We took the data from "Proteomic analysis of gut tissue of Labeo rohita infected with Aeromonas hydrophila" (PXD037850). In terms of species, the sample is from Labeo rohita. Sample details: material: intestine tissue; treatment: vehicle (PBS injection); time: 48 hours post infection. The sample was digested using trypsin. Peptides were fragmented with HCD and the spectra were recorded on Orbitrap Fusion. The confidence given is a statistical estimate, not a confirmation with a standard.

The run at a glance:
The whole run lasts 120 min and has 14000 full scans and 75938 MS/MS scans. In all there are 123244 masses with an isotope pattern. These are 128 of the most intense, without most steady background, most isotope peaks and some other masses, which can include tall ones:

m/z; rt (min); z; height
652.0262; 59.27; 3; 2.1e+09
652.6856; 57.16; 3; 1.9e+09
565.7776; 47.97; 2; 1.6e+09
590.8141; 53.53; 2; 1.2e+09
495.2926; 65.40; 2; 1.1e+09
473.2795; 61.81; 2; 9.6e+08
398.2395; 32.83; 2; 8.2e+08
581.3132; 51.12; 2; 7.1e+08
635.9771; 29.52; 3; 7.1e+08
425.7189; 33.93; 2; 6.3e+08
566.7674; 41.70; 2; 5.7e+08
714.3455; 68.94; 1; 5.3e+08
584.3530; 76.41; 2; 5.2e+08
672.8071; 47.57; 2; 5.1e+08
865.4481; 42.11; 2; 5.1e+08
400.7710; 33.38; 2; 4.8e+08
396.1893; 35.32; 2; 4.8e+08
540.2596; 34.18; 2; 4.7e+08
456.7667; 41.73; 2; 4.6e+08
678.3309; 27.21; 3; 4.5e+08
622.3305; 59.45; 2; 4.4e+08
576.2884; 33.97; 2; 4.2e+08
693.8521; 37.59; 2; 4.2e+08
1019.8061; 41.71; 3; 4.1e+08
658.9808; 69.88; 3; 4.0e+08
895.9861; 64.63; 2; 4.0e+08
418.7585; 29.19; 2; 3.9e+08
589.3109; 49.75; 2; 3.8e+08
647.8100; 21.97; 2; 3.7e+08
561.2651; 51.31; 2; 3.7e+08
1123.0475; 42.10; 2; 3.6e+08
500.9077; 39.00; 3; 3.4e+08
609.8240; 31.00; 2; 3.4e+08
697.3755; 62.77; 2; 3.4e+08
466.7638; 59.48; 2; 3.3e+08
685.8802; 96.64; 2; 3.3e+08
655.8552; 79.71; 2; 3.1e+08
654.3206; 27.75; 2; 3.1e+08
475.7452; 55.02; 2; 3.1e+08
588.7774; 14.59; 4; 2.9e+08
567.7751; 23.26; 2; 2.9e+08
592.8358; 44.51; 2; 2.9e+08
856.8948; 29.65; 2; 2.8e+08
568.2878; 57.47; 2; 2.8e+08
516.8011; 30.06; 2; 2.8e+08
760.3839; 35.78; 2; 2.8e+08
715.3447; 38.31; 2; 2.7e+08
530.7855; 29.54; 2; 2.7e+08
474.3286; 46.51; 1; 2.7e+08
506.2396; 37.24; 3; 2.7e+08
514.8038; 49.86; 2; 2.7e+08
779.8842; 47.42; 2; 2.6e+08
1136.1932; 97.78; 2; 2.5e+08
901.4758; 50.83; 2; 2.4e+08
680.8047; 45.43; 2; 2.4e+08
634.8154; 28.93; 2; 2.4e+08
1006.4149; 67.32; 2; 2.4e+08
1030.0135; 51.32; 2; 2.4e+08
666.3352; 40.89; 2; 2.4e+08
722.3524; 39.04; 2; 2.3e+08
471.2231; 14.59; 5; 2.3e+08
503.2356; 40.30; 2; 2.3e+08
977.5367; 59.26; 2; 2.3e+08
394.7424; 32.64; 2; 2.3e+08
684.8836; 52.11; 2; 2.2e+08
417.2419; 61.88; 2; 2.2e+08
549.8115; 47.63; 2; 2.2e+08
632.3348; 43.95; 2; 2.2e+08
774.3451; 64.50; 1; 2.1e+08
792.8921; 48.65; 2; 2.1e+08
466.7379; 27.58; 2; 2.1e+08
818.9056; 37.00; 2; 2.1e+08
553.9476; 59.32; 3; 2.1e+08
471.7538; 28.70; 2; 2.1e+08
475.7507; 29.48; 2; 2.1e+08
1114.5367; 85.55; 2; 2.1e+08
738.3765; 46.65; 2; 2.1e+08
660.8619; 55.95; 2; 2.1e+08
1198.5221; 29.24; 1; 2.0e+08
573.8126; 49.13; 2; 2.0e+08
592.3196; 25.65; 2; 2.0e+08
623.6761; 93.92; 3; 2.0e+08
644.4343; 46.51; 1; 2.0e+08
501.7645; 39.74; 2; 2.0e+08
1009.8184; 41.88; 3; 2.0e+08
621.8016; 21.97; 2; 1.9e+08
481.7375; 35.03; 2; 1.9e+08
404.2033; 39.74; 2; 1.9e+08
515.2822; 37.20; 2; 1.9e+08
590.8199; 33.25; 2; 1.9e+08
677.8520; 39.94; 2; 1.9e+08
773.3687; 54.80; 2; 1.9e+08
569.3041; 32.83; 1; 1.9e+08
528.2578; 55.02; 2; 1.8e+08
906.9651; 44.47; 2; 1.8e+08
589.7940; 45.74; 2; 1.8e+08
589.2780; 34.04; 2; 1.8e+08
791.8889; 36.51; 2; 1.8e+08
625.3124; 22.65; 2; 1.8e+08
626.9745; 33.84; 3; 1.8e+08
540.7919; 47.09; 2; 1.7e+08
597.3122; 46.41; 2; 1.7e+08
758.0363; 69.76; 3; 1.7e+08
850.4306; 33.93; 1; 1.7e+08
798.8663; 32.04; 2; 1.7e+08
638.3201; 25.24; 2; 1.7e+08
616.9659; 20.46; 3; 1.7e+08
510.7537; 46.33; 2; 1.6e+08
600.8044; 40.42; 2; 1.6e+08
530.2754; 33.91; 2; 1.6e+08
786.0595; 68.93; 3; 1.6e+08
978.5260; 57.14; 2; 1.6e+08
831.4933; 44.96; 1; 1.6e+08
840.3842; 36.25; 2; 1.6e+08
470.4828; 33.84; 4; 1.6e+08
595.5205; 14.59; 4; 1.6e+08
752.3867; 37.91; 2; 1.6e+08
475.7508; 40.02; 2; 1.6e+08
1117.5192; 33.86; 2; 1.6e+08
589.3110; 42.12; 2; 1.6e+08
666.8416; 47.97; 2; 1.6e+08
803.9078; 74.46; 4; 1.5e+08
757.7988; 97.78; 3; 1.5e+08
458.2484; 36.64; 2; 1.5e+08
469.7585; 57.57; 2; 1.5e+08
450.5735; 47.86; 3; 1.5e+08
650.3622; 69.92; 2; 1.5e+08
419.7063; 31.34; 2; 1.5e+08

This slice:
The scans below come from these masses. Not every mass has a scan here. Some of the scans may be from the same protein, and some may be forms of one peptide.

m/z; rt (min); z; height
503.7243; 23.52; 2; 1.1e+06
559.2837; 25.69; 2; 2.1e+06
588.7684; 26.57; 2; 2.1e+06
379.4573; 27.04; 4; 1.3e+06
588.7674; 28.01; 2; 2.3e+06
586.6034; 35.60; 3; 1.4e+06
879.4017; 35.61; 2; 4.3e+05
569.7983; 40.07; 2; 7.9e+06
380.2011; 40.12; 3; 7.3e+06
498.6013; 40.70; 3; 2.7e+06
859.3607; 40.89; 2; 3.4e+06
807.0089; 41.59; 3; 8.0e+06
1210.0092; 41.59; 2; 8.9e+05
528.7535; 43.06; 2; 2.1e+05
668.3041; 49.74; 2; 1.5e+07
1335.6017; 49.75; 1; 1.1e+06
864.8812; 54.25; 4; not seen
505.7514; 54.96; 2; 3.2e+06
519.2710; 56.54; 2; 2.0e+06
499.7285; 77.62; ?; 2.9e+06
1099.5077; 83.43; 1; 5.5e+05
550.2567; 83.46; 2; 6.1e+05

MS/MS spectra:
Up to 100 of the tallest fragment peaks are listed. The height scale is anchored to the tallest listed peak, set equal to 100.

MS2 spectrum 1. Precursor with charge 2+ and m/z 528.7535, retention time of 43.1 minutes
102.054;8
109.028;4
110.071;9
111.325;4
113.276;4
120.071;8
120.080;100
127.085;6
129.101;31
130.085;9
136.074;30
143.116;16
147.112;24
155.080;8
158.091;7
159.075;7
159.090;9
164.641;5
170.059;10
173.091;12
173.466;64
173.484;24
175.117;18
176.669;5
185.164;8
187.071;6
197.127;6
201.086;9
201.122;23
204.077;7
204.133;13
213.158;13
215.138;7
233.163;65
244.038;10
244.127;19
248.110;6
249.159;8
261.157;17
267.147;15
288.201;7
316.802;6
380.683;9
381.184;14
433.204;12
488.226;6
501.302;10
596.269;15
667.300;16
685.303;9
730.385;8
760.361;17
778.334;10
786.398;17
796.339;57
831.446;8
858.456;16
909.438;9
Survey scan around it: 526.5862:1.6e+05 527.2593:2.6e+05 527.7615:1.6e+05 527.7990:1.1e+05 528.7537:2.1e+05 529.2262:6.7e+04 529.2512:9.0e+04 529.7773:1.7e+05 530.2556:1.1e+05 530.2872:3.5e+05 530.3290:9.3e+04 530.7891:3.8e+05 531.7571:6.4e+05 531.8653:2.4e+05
Ion assignments: {"y1 +K": 147.112, "y2 +G": 204.133, "y4 +ND": 433.204, "y5 +Y": 596.269, "y6 +A": 667.300, "y7 +E": 796.339, "y8 +L": 909.438, "b2 +FL": 261.157, "y1-H2O": 129.101, "y1-NH3": 130.085, "y7-H2O": 778.334, "a2": 233.163, "int(EA-CO)": 173.091, "int(EA)": 201.086, "E immonium": 102.054, "F immonium": 120.080, "Y immonium": 136.074}
Candidates, best first:
#1 FLEAYNDGK, probability 99%

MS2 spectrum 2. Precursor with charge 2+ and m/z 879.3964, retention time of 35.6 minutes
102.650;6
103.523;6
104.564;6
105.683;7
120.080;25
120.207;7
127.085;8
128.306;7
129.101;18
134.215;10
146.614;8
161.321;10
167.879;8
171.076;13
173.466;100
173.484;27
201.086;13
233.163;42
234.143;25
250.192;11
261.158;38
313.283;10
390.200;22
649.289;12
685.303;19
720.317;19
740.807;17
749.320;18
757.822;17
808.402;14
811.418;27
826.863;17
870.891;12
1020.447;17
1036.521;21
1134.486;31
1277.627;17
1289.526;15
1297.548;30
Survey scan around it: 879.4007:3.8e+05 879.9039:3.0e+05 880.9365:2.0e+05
Against scan 1, the neutral mass is about 701.29 Da heavier. Shared peaks include that scan's b2. Shifted by that mass: scan 1's y4 to 1134.486 (y10 here), y5 to 1297.548 (y11 here).
Ion assignments: {"y2 +SK": 234.143, "y6": 720.317, "y9 +DGK": 1020.447, "y10 +N": 1134.486, "y11 +Y": 1297.548, "y11++": 649.289, "y13++ +EA": 749.320, "b2 +FL": 261.158, "b3 +E": 390.200, "y1-H2O": 129.101, "y13-NH3++": 740.807, "a2": 233.163, "precursor-NH3++": 870.891, "int(EA)": 201.086, "F immonium": 120.080}
Candidates, best first:
#1 FLEAYNDGKQNDESK, probability 90%

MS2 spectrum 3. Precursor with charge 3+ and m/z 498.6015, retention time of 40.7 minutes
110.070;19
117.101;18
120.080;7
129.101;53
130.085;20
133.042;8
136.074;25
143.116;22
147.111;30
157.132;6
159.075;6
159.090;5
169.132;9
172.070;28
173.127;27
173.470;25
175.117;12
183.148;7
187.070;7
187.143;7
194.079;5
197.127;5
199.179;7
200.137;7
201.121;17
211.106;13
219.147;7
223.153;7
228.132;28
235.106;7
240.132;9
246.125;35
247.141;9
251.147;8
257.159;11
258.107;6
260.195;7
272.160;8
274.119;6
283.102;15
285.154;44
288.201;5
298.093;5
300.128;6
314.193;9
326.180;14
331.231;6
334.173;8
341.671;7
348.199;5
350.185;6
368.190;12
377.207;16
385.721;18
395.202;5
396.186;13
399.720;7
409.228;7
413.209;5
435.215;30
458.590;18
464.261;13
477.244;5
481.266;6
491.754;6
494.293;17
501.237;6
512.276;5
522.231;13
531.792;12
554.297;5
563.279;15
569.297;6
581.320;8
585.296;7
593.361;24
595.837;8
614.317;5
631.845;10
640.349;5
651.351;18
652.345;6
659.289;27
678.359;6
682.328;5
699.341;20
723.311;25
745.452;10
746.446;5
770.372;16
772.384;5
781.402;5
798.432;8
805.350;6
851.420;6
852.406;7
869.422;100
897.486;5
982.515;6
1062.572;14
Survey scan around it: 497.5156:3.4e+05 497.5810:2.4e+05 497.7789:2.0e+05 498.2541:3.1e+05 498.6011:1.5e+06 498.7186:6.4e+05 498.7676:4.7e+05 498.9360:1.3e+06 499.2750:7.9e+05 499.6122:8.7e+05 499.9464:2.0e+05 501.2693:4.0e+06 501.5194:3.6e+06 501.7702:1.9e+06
Ion assignments: {"y1 +K": 147.111, "y4 +C[+57.0215]TN": 522.231, "y5 +H": 659.289, "y7 +PI": 869.422, "y7++": 435.215, "y8 +I": 982.515, "y8++": 491.754, "b2 +VQ": 228.132, "b3 +G": 285.154, "b5 +NL": 512.276, "y1-H2O": 129.101, "y1-NH3": 130.085, "y7-H2O": 851.420, "b2-NH3": 211.106, "a2": 200.137, "a3": 257.159, "int(QGN)": 300.128, "int(PIH)": 348.199, "int(QGNL)": 413.209, "H immonium": 110.070, "C(cam) immonium": 133.042}
Candidates, best first:
#1 VQGNLIPIHC[+57.0215]TNK, probability 99%

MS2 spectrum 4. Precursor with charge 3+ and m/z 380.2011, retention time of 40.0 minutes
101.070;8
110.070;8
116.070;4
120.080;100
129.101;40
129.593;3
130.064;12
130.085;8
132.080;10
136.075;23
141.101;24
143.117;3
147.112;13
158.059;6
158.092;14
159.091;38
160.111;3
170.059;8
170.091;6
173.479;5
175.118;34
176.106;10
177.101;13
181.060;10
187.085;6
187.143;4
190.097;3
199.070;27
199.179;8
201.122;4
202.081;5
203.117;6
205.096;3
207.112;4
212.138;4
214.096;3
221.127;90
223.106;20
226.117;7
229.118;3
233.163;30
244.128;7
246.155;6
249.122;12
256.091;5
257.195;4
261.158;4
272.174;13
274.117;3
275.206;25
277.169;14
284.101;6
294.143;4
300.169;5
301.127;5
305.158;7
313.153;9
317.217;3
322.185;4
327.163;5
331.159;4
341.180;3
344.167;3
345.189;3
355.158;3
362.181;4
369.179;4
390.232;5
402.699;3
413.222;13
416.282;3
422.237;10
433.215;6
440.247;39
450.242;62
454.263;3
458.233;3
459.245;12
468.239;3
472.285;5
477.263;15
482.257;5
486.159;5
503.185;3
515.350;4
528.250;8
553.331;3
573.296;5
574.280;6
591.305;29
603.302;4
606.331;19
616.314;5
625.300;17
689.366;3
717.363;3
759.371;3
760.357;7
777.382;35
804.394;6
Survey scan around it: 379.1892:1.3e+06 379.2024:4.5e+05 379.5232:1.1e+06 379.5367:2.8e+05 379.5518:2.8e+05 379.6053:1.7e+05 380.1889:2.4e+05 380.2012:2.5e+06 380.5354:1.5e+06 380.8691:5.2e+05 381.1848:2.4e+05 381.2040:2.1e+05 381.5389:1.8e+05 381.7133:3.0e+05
Ion assignments: {"y1 +K": 147.112, "y2 +K": 275.206, "y3 +D": 390.232, "y4 +S": 477.263, "y5 +N": 591.305, "y6 +W": 777.382, "b2 +TF": 249.122, "y1-H2O": 129.101, "y1-NH3": 130.085, "y2-H2O": 257.195, "y2-NH3++": 129.593, "y5-H2O": 573.296, "y5-NH3": 574.280, "y6-H2O": 759.371, "y6-NH3": 760.357, "a2": 221.127, "int(SDK)": 331.159, "int(WNSD)": 503.185, "F immonium": 120.080, "W immonium": 159.091}
Candidates, best first:
#1 TFIWNSDKK, probability 99%

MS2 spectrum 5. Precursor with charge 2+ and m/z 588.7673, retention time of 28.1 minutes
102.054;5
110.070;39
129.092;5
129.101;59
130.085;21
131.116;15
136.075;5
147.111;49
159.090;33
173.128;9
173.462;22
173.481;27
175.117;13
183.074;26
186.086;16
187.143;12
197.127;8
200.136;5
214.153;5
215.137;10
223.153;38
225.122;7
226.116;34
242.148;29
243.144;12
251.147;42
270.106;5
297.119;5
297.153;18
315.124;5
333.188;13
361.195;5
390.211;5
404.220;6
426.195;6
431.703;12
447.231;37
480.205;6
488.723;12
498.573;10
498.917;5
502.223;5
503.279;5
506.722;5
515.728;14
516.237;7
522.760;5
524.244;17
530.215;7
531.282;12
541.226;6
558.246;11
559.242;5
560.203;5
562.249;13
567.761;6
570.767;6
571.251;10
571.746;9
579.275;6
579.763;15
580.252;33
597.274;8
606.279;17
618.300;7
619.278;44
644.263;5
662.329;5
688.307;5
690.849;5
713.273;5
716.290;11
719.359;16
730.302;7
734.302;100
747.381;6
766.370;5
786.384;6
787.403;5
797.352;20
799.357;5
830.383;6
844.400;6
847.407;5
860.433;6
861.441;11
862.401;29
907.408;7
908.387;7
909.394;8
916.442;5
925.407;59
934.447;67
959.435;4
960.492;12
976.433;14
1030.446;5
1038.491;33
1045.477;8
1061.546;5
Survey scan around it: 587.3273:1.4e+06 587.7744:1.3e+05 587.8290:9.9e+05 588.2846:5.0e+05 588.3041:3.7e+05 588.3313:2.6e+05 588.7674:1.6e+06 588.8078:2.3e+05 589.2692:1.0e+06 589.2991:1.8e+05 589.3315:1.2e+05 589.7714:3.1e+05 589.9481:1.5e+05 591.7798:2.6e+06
Ion assignments: {"y1 +K": 147.111, "y2 +W": 333.188, "y3 +G": 390.211, "y4 +G": 447.231, "y5 +D": 562.249, "y6 +G": 619.278, "y7 +D": 734.302, "y8 +K": 862.401, "y8++": 431.703, "y9 +N": 976.433, "y9++": 488.723, "y10++ +A": 524.244, "b3 +[+42.0106]-SAN": 315.124, "b5 +KD": 558.246, "b7 +GD": 730.302, "y1-H2O": 129.101, "y1-NH3": 130.085, "y7-H2O": 716.290, "y8-H2O": 844.400, "y9-NH3++": 480.205, "y10-NH3": 1030.446, "y10-NH3++": 515.728, "b2-H2O": 183.074, "b3-H2O": 297.119, "b4-NH3": 426.195, "b5-NH3": 541.226, "b7-NH3": 713.273, "a1": 102.054, "precursor-H2O++": 579.763, "precursor-NH3++": 580.252, "W immonium": 159.090}
Candidates, best first:
#1 [+42.0106]-SANKDGDGGWK, probability 99%

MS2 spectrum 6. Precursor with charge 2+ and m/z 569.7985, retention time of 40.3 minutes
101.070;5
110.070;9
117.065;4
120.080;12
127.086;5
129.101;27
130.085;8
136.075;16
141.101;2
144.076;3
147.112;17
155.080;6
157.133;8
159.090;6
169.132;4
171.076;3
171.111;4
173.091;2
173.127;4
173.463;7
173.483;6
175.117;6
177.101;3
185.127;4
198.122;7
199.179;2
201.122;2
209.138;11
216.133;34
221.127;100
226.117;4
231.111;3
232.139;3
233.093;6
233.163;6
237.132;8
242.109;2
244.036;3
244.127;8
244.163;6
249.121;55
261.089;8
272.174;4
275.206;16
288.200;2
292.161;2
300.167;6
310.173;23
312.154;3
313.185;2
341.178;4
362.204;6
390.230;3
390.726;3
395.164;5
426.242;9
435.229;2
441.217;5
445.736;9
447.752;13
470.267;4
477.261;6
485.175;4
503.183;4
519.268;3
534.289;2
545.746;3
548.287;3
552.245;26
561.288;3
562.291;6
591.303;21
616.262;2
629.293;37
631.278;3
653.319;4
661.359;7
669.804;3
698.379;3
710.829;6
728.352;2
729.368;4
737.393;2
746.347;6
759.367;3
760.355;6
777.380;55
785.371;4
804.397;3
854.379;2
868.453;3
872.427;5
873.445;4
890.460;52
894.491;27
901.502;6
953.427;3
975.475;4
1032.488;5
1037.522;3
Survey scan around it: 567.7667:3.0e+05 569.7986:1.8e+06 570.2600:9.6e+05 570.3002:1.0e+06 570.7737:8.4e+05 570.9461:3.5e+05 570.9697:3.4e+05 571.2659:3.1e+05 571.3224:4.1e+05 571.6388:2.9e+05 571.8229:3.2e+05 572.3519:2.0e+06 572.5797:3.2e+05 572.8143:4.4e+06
The same neutral mass as scan 4, in a different charge state and at about the same time. The peaks in common include that scan's b2, y1, y2, y3, y4, y5 and y6.
Ion assignments: {"y1 +K": 147.112, "y2 +K": 275.206, "y3 +D": 390.230, "y4 +S": 477.261, "y5 +N": 591.303, "y6 +W": 777.380, "y7 +I": 890.460, "y7++": 445.736, "y8 +F": 1037.522, "y8++": 519.268, "b2 +TF": 249.121, "b3 +I": 362.204, "b4 +W": 548.287, "y1-H2O": 129.101, "y1-NH3": 130.085, "y6-H2O": 759.367, "y6-NH3": 760.355, "y7-NH3": 873.445, "b2-H2O": 231.111, "a2": 221.127, "precursor-NH3++": 561.288, "int(DK-CO)": 216.133, "int(DK)": 244.127, "int(IW-CO)": 272.174, "int(IW)": 300.167, "int(WNSD)": 503.183, "F immonium": 120.080, "W immonium": 159.090}
Candidates, best first:
#1 TFIWNSDKK, probability 99%

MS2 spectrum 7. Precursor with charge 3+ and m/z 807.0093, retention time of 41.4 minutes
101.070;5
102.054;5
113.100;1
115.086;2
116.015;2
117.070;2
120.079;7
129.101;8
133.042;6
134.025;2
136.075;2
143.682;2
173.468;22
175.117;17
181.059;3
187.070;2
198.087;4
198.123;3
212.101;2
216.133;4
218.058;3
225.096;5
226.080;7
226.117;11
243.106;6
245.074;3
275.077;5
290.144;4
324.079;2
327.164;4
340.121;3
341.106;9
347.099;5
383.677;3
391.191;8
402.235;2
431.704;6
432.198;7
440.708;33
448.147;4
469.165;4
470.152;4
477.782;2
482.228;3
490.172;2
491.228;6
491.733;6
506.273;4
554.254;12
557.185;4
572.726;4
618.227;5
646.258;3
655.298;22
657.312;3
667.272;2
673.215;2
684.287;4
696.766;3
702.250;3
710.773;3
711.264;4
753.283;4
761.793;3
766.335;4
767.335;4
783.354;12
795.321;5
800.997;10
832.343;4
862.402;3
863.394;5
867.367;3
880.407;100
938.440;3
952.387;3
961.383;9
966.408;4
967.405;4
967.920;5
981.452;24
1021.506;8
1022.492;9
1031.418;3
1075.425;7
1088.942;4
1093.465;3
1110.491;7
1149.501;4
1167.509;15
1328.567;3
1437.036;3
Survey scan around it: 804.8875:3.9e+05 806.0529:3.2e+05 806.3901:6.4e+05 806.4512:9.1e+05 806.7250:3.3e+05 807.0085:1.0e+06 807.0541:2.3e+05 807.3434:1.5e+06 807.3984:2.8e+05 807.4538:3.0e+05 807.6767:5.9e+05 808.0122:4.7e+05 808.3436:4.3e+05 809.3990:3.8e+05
Ion assignments: {"y1 +R": 175.117, "y2 +D": 290.144, "y3 +T": 391.191, "y4 +Y": 554.254, "y5 +T": 655.298, "y6 +Q": 783.354, "y7 +P": 880.407, "y7++": 440.708, "y8 +T": 981.452, "y8++": 491.228, "y9 +E": 1110.491, "y10 +G": 1167.509, "y17++": 1031.418, "y18++ +D": 1088.942, "b2 +QN": 243.106, "y6-NH3": 766.335, "y7-H2O": 862.402, "y7-H2O++": 431.704, "y7-NH3++": 432.198, "y8-H2O++": 482.228, "y9-NH3": 1093.465, "y10-H2O": 1149.501, "b2-H2O": 225.096, "b2-NH3": 226.080, "b3-H2O": 340.121, "b3-NH3": 341.106, "b4-H2O": 469.165, "b4-NH3": 470.152, "b5-NH3": 557.185, "b6-H2O": 684.287, "b7-NH3": 832.343, "b8-NH3": 961.383, "b9-NH3": 1075.425, "b10-NH3++": 618.227, "b12-H2O++": 710.773, "b12-NH3++": 711.264, "b13-NH3++": 761.793, "a1": 101.070, "precursor-H2O+++": 800.997, "int(GE)": 187.070, "int(PQ-CO)": 198.123, "int(SK)": 216.133, "int(C[+57.0215]G)": 218.058, "int(PQ)": 226.117, "int(DE)": 245.074, "int(NC[+57.0215])": 275.077, "int(TPQ)": 327.164, "int(C[+57.0215]GE)": 347.099, "int(C[+57.0215]GET)": 448.147, "E immonium": 102.054, "F immonium": 120.079, "C(cam) immonium": 133.042, "Y immonium": 136.075, "y8++ 13C": 491.733}
Candidates, best first:
#1 QNDESKFENC[+57.0215]GETPQTYTDR, probability 99%

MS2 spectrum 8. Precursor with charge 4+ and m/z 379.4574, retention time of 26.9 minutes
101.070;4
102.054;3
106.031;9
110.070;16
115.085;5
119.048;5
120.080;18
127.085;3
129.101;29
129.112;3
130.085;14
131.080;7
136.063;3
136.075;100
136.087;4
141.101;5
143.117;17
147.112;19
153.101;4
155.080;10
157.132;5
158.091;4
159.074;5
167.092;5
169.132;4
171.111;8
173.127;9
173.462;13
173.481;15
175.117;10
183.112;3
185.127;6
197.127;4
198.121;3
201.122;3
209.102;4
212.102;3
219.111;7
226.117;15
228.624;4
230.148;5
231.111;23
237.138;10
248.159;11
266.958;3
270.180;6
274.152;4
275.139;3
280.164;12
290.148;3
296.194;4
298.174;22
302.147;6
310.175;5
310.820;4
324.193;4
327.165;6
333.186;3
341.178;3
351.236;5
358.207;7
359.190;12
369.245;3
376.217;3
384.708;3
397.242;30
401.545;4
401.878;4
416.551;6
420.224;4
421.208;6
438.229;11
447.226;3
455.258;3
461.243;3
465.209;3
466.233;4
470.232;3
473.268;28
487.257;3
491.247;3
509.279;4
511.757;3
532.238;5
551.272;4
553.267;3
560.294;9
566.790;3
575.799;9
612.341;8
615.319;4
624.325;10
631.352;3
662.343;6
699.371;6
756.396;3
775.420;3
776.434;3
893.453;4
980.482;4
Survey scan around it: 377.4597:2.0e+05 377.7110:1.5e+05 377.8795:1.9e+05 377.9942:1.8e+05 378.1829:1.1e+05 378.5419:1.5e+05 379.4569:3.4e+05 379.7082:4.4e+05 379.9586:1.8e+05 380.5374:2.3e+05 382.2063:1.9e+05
Ion assignments: {"y1 +K": 147.112, "y3 +PD": 359.190, "y5 +PR": 612.341, "y6 +S": 699.371, "y7 +H[+57.0215]": 893.453, "y7++": 447.226, "y8 +S": 980.482, "y10++ +GL": 575.799, "y11++ +P": 624.325, "y11+++": 416.551, "b2 +VA": 171.111, "y1-H2O": 129.101, "y1-NH3": 130.085, "y3-H2O": 341.178, "y7-H2O++": 438.229, "y10-H2O++": 566.790, "y11-H2O++": 615.319, "b2-H2O": 153.101, "a2": 143.117, "H immonium": 110.070, "R immonium": 129.112}
Candidates, best first:
#1 VAPPGLSH[+57.0215]SPRPDK, probability 75%

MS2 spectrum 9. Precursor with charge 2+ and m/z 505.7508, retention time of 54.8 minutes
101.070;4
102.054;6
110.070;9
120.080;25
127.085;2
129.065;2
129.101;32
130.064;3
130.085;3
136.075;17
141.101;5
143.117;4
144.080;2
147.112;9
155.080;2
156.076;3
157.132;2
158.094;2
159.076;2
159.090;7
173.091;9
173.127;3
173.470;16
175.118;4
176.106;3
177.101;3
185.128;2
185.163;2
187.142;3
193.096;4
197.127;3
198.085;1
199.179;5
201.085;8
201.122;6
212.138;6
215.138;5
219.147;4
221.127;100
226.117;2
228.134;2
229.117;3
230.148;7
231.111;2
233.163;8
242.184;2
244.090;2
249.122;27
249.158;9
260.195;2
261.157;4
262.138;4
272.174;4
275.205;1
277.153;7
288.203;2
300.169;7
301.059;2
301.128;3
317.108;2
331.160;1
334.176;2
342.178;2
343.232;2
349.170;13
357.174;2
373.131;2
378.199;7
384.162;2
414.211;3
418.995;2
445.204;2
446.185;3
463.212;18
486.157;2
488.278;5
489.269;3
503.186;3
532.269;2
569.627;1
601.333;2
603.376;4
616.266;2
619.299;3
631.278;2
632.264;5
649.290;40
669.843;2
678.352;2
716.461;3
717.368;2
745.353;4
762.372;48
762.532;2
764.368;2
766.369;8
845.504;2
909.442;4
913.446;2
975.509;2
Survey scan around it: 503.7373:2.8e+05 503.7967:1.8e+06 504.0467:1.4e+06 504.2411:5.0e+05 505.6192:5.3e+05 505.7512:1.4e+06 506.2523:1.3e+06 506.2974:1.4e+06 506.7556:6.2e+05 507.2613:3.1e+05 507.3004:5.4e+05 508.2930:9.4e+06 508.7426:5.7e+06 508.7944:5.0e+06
Relative to scan 4, the neutral mass is about 128.09 Da lighter. Recurring here: scan 4's b2 and y1. Shifted by that mass: scan 4's y3 to 262.138 (y2 here), y4 to 349.170 (y3 here), y5 to 463.212 (y4 here), y6 to 649.290 (y5 here).
Ion assignments: {"y1 +K": 147.112, "y2 +D": 262.138, "y3 +S": 349.170, "y4 +N": 463.212, "y5 +W": 649.290, "y6 +I": 762.372, "y7 +F": 909.442, "b2 +TF": 249.122, "y1-H2O": 129.101, "y1-NH3": 130.085, "y3-H2O": 331.160, "y4-H2O": 445.204, "y4-NH3": 446.185, "y5-H2O": 631.278, "y5-NH3": 632.264, "y6-NH3": 745.353, "b2-H2O": 231.111, "a2": 221.127, "int(FI-CO)": 233.163, "int(FI)": 261.157, "int(IW-CO)": 272.174, "int(IW)": 300.169, "int(WN)": 301.128, "int(NSD)": 317.108, "int(IWN)": 414.211, "int(WNSD)": 503.186, "F immonium": 120.080, "W immonium": 159.090}
Candidates, best first:
#1 TFIWNSDK, probability 99%

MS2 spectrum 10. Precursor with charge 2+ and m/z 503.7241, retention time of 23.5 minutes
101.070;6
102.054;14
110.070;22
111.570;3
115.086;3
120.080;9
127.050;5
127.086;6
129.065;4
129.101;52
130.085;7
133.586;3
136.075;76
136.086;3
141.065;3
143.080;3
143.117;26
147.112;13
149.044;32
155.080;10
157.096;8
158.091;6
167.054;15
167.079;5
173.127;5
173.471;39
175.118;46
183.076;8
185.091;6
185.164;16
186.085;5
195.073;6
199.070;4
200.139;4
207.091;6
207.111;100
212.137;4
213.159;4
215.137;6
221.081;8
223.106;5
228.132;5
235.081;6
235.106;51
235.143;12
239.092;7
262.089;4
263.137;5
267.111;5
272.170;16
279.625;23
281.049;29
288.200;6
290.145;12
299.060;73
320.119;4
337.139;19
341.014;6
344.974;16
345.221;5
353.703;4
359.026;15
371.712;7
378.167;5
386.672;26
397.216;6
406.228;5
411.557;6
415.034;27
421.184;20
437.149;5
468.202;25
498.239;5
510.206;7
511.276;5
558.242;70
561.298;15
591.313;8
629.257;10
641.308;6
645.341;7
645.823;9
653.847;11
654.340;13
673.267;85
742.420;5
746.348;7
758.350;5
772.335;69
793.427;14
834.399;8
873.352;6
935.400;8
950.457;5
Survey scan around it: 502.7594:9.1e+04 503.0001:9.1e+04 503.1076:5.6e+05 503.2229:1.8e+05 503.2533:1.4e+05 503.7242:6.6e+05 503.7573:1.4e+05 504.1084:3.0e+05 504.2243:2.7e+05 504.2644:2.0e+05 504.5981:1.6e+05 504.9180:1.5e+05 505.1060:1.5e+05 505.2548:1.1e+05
Ion assignments: {"y1 +R": 175.118, "y2 +D": 290.145, "y3 +M": 421.184, "y4 +H": 558.242, "y4++": 279.625, "y5 +D": 673.267, "y5++": 337.139, "y6 +V": 772.335, "y6++": 386.672, "y7 +Y": 935.400, "y7++": 468.202, "b2 +AY": 235.106, "y1-NH3": 158.091, "a2": 207.111, "int(YV-CO)": 235.143, "int(YV)": 263.137, "H immonium": 110.070, "Y immonium": 136.075}
Candidates, best first:
#1 AYVDHMDR, probability 99%

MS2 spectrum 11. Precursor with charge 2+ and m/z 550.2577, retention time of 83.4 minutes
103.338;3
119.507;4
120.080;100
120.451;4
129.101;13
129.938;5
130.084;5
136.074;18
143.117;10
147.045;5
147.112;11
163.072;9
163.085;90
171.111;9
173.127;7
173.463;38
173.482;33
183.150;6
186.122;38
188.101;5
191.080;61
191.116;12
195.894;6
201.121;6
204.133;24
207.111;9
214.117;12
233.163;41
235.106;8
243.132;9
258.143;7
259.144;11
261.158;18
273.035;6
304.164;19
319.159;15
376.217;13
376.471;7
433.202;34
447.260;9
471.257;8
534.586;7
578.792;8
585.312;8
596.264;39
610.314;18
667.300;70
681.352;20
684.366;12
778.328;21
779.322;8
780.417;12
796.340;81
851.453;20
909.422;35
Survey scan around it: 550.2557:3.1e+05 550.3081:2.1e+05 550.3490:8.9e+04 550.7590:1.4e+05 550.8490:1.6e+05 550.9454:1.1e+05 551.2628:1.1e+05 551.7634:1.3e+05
Compared with scan 1, the neutral mass is about 43.01 Da heavier. Shared peaks include that scan's y1, y2, y5, y7 and y8. Shifted by that mass: that scan's b2 to 304.164.
Ion assignments: {"y1 +K": 147.112, "y2 +G": 204.133, "y3 +D": 319.159, "y5 +YN": 596.264, "y7 +EA": 796.340, "y8 +L": 909.422, "b1 +[+43.0058]-F": 191.080, "b2 +L": 304.164, "b3 +E": 433.202, "b5 +AY": 667.300, "y1-H2O": 129.101, "y1-NH3": 130.084, "y2-H2O": 186.122, "y7-H2O": 778.328, "y7-NH3": 779.322, "a1": 163.085, "int(AY-CO)": 207.111, "int(AY)": 235.106, "int(LE)": 243.132, "F immonium": 120.080, "Y immonium": 136.074}
Candidates, best first:
#1 [+43.0058]-FLEAYNDGK, probability 90%

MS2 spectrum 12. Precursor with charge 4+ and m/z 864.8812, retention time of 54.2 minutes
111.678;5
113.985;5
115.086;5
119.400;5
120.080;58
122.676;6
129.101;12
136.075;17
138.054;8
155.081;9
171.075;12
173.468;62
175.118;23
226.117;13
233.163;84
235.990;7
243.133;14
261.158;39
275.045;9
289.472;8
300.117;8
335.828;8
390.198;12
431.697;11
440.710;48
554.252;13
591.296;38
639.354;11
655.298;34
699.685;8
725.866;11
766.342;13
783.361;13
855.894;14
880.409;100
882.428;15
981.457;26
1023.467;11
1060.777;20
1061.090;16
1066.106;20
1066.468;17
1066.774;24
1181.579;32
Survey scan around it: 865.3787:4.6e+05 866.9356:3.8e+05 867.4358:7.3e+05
Against scan 7, this peptide measures about 1037.49 Da heavier. Recurring here: scan 7's y1, y4, y5, y6, y7, y7++ and y8.
Ion assignments: {"y1 +R": 175.118, "y4 +YTD": 554.252, "y5 +T": 655.298, "y6 +Q": 783.361, "y7 +P": 880.409, "y7++": 440.710, "y8 +T": 981.457, "y27+++": 1066.106, "b2 +FL": 261.158, "b3 +E": 390.198, "y6-NH3": 766.342, "y7-H2O++": 431.697, "a2": 233.163, "int(PQ)": 226.117, "int(LE)": 243.133, "F immonium": 120.080, "Y immonium": 136.075}
Candidates, best first:
#1 FLEAYNDGKQNDESKFENC[+57.0215]GETPQTYTDR, probability 90%

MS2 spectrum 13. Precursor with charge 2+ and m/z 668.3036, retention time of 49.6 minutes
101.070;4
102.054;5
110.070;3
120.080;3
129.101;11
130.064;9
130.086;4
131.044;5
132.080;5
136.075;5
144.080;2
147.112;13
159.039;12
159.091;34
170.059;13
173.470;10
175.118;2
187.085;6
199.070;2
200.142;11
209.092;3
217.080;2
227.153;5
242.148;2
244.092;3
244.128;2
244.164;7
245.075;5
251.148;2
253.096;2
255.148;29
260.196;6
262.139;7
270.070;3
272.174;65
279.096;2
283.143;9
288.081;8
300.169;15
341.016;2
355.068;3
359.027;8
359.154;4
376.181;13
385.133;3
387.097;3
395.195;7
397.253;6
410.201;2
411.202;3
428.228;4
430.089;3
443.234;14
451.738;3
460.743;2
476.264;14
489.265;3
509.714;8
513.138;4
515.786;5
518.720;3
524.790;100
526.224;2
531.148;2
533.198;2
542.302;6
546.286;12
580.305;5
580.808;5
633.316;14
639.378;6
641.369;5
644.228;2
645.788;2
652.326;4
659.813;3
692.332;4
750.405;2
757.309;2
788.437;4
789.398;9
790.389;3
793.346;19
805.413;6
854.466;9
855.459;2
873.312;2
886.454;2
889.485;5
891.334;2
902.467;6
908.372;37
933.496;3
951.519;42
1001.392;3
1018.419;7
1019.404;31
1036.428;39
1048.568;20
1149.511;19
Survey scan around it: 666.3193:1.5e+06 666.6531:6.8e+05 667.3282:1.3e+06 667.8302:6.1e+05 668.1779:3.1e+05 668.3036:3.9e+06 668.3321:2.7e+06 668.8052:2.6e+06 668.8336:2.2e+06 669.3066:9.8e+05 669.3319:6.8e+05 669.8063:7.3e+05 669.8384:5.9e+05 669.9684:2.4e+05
Ion assignments: {"y1 +K": 147.112, "y2 +D": 262.139, "y3 +N": 376.181, "y4 +L": 489.265, "y5 +G": 546.286, "y6 +S": 633.316, "y7 +C[+57.0215]": 793.346, "y8 +D": 908.372, "y9 +Q": 1036.428, "y9++": 518.720, "y10 +L": 1149.511, "b2 +WL": 300.169, "b3 +Q": 428.228, "y1-H2O": 129.101, "y1-NH3": 130.086, "y2-H2O": 244.128, "y3-NH3": 359.154, "y9-H2O": 1018.419, "y9-NH3": 1019.404, "y9-H2O++": 509.714, "b3-NH3": 411.202, "b4-NH3": 526.224, "a2": 272.174, "Q immonium": 101.070, "W immonium": 159.091}
Candidates, best first:
#1 WLQDC[+57.0215]SGLNDK, probability 99%

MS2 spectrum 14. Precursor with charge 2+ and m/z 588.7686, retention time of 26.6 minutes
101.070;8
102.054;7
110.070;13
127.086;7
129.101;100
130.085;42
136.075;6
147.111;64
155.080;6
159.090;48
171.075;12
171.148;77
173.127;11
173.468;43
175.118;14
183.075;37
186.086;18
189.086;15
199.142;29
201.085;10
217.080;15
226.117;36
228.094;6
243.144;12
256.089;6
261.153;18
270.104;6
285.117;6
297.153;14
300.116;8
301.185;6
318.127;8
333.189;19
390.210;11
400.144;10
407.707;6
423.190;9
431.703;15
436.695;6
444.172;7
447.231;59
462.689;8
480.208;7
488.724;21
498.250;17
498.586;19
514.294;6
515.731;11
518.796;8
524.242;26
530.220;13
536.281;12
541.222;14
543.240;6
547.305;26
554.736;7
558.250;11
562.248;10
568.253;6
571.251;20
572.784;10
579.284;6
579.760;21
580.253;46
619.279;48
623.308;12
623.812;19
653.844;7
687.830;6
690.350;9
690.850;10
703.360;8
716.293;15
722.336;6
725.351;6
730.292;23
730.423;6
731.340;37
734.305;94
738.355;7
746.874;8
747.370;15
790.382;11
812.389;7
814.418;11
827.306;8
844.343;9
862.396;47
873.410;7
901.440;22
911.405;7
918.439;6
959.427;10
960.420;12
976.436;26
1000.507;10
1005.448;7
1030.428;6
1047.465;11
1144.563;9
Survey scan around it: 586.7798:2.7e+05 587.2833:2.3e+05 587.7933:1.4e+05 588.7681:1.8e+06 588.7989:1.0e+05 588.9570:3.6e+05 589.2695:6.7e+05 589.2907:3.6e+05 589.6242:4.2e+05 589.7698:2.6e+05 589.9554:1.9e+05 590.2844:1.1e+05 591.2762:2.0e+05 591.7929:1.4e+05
The same precursor as scan 5. The peaks in common include that scan's y4, y6, y7, y8, y8++, y9, y9++ and y10++.
Ion assignments: {"y1 +K": 147.111, "y2 +W": 333.189, "y3 +G": 390.210, "y4 +G": 447.231, "y6 +GD": 619.279, "y7 +D": 734.305, "y8 +K": 862.396, "y8++": 431.703, "y9 +N": 976.436, "y9++": 488.724, "y10++ +A": 524.242, "b2 +[+42.0106]-SA": 201.085, "b5 +NKD": 558.250, "b7 +GD": 730.292, "b9 +GG": 844.343, "y1-H2O": 129.101, "y1-NH3": 130.085, "y7-H2O": 716.293, "y8-NH3++": 423.190, "y9-NH3++": 480.208, "y10-NH3++": 515.731, "b2-H2O": 183.075, "b5-NH3": 541.222, "b9-NH3": 827.306, "a1": 102.054, "precursor-H2O++": 579.760, "precursor-NH3++": 580.253, "int(AN)": 186.086, "int(NK)": 243.144, "W immonium": 159.090}
Candidates, best first:
#1 [+42.0106]-SANKDGDGGWK, probability 99%

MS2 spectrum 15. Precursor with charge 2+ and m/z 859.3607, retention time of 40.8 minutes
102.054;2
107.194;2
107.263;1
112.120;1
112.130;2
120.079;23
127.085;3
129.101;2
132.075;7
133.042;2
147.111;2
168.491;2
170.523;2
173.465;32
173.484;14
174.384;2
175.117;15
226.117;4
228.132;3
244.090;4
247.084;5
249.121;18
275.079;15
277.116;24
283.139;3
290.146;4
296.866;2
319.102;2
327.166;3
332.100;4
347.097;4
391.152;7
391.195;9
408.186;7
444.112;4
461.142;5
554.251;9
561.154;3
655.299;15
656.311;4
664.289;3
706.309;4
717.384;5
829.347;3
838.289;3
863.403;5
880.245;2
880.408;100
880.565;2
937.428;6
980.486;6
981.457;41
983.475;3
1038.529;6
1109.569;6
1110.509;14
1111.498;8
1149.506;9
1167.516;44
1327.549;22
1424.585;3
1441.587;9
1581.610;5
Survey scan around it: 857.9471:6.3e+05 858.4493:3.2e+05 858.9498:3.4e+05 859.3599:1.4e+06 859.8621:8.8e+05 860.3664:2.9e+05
Relative to scan 7, this peptide measures about 701.30 Da lighter. Recurring here: that scan's y2, y3, y4, y5, y7, y8, y9 and y10.
Ion assignments: {"y1 +R": 175.117, "y2 +D": 290.146, "y3 +T": 391.195, "y4 +Y": 554.251, "y5 +T": 655.299, "y7 +PQ": 880.408, "y8 +T": 981.457, "y9 +E": 1110.509, "y10 +G": 1167.516, "y11 +C[+57.0215]": 1327.549, "y12 +N": 1441.587, "b2 +FE": 277.116, "b7": 838.289, "y10-H2O": 1149.506, "a2": 249.121, "int(PQ)": 226.117, "int(EN)": 244.090, "int(NC[+57.0215]-CO)": 247.084, "int(NC[+57.0215])": 275.079, "int(TPQ)": 327.166, "int(NC[+57.0215]G)": 332.100, "int(C[+57.0215]GE)": 347.097, "int(ENC[+57.0215]G)": 461.142, "E immonium": 102.054, "F immonium": 120.079, "C(cam) immonium": 133.042}
Candidates, best first:
#1 FENC[+57.0215]GETPQTYTDR, probability 99%

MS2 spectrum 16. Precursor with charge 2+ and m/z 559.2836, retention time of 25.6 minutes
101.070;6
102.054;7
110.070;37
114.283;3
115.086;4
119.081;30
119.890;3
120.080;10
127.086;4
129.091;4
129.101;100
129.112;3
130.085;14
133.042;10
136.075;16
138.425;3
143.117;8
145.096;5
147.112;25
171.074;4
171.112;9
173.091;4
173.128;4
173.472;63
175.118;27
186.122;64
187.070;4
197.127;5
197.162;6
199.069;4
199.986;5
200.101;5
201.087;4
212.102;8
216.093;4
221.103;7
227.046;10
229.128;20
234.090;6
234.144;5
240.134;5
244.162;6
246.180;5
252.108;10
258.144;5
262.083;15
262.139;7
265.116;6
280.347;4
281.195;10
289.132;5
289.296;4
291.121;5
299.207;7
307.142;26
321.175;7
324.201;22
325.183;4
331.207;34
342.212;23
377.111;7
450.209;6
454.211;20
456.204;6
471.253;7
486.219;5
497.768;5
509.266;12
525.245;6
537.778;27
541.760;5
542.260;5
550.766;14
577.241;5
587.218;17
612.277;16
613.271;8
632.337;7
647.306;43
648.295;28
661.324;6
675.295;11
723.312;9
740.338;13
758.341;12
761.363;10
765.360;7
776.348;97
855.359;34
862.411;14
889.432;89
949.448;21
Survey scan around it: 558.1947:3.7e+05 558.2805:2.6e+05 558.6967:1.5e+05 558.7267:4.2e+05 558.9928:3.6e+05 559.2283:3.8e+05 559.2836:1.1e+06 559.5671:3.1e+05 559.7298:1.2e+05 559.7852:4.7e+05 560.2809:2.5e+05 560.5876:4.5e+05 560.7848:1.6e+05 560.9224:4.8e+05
Ion assignments: {"y1 +R": 175.118, "y3 +GV": 331.207, "y6 +SND": 647.306, "y7 +E": 776.348, "y8 +L": 889.432, "y9++ +K": 509.266, "b2 +[+43.0058]-GK": 229.128, "b3 +L": 342.212, "b4 +E": 471.253, "y5-H2O": 542.260, "y7-H2O": 758.341, "b2-NH3": 212.102, "b3-H2O": 324.201, "b3-NH3": 325.183, "precursor-NH3++": 550.766, "E immonium": 102.054, "R immonium": 129.112}
Candidates, best first:
#1 [+43.0058]-GKLESNDGVR, probability 80%

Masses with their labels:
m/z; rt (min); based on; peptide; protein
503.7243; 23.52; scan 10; AYVDHMDR; Sodium/potassium-transporting ATPase subunit beta (A0ABQ8ML33)
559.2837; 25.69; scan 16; [+43.0058]-GKLESNDGVR (uncertain); Sodium/potassium-transporting ATPase subunit beta (A0ABQ8ML33), if the peptide is right
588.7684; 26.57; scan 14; [+42.0106]-SANKDGDGGWK; Sodium/potassium-transporting ATPase subunit beta (A0ABQ8ML33)
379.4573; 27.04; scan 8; VAPPGLSH[+57.0215]SPRPDK (uncertain); Sodium/potassium-transporting ATPase subunit beta (A0ABQ8ML33), if the peptide is right
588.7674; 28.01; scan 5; [+42.0106]-SANKDGDGGWK; Sodium/potassium-transporting ATPase subunit beta (A0ABQ8ML33)
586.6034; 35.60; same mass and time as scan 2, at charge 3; FLEAYNDGKQNDESK; Sodium/potassium-transporting ATPase subunit beta (A0ABQ8ML33)
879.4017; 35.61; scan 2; FLEAYNDGKQNDESK; Sodium/potassium-transporting ATPase subunit beta (A0ABQ8ML33)
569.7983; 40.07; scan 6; TFIWNSDKK; Sodium/potassium-transporting ATPase subunit beta (A0ABQ8ML33)
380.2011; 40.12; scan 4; TFIWNSDKK; Sodium/potassium-transporting ATPase subunit beta (A0ABQ8ML33)
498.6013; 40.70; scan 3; VQGNLIPIHC[+57.0215]TNK; Sodium/potassium-transporting ATPase subunit beta (A0ABQ8ML33)
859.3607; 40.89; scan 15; FENC[+57.0215]GETPQTYTDR; Sodium/potassium-transporting ATPase subunit beta (A0ABQ8ML33)
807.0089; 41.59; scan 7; QNDESKFENC[+57.0215]GETPQTYTDR; Sodium/potassium-transporting ATPase subunit beta (A0ABQ8ML33)
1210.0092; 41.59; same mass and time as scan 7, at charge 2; QNDESKFENC[+57.0215]GETPQTYTDR; Sodium/potassium-transporting ATPase subunit beta (A0ABQ8ML33)
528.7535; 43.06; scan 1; FLEAYNDGK; Sodium/potassium-transporting ATPase subunit beta (A0ABQ8ML33)
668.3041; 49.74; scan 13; WLQDC[+57.0215]SGLNDK; Sodium/potassium-transporting ATPase subunit beta (A0ABQ8ML33)
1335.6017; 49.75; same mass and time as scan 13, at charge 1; WLQDC[+57.0215]SGLNDK; Sodium/potassium-transporting ATPase subunit beta (A0ABQ8ML33)
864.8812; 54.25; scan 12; FLEAYNDGKQNDESKFENC[+57.0215]GETPQTYTDR; Sodium/potassium-transporting ATPase subunit beta (A0ABQ8ML33)
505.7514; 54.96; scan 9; TFIWNSDK; Sodium/potassium-transporting ATPase subunit beta (A0ABQ8ML33)
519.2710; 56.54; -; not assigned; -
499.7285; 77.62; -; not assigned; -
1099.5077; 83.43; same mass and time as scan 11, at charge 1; [+43.0058]-FLEAYNDGK; Sodium/potassium-transporting ATPase subunit beta (A0ABQ8ML33)
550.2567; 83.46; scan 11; [+43.0058]-FLEAYNDGK; Sodium/potassium-transporting ATPase subunit beta (A0ABQ8ML33)

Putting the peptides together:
- Scans 1, 2, 3, 4, 5, 6, 7, 9, 10, 11, 12, 13, 14 and 15: 11 peptides of Sodium/potassium-transporting ATPase subunit beta (H4Q32_012121, A0ABQ8ML33). These scans cover residues 2-21, 99-135, 154-164 and 204-216 of its 277 residues. Scans 8 and 16 may belong here too.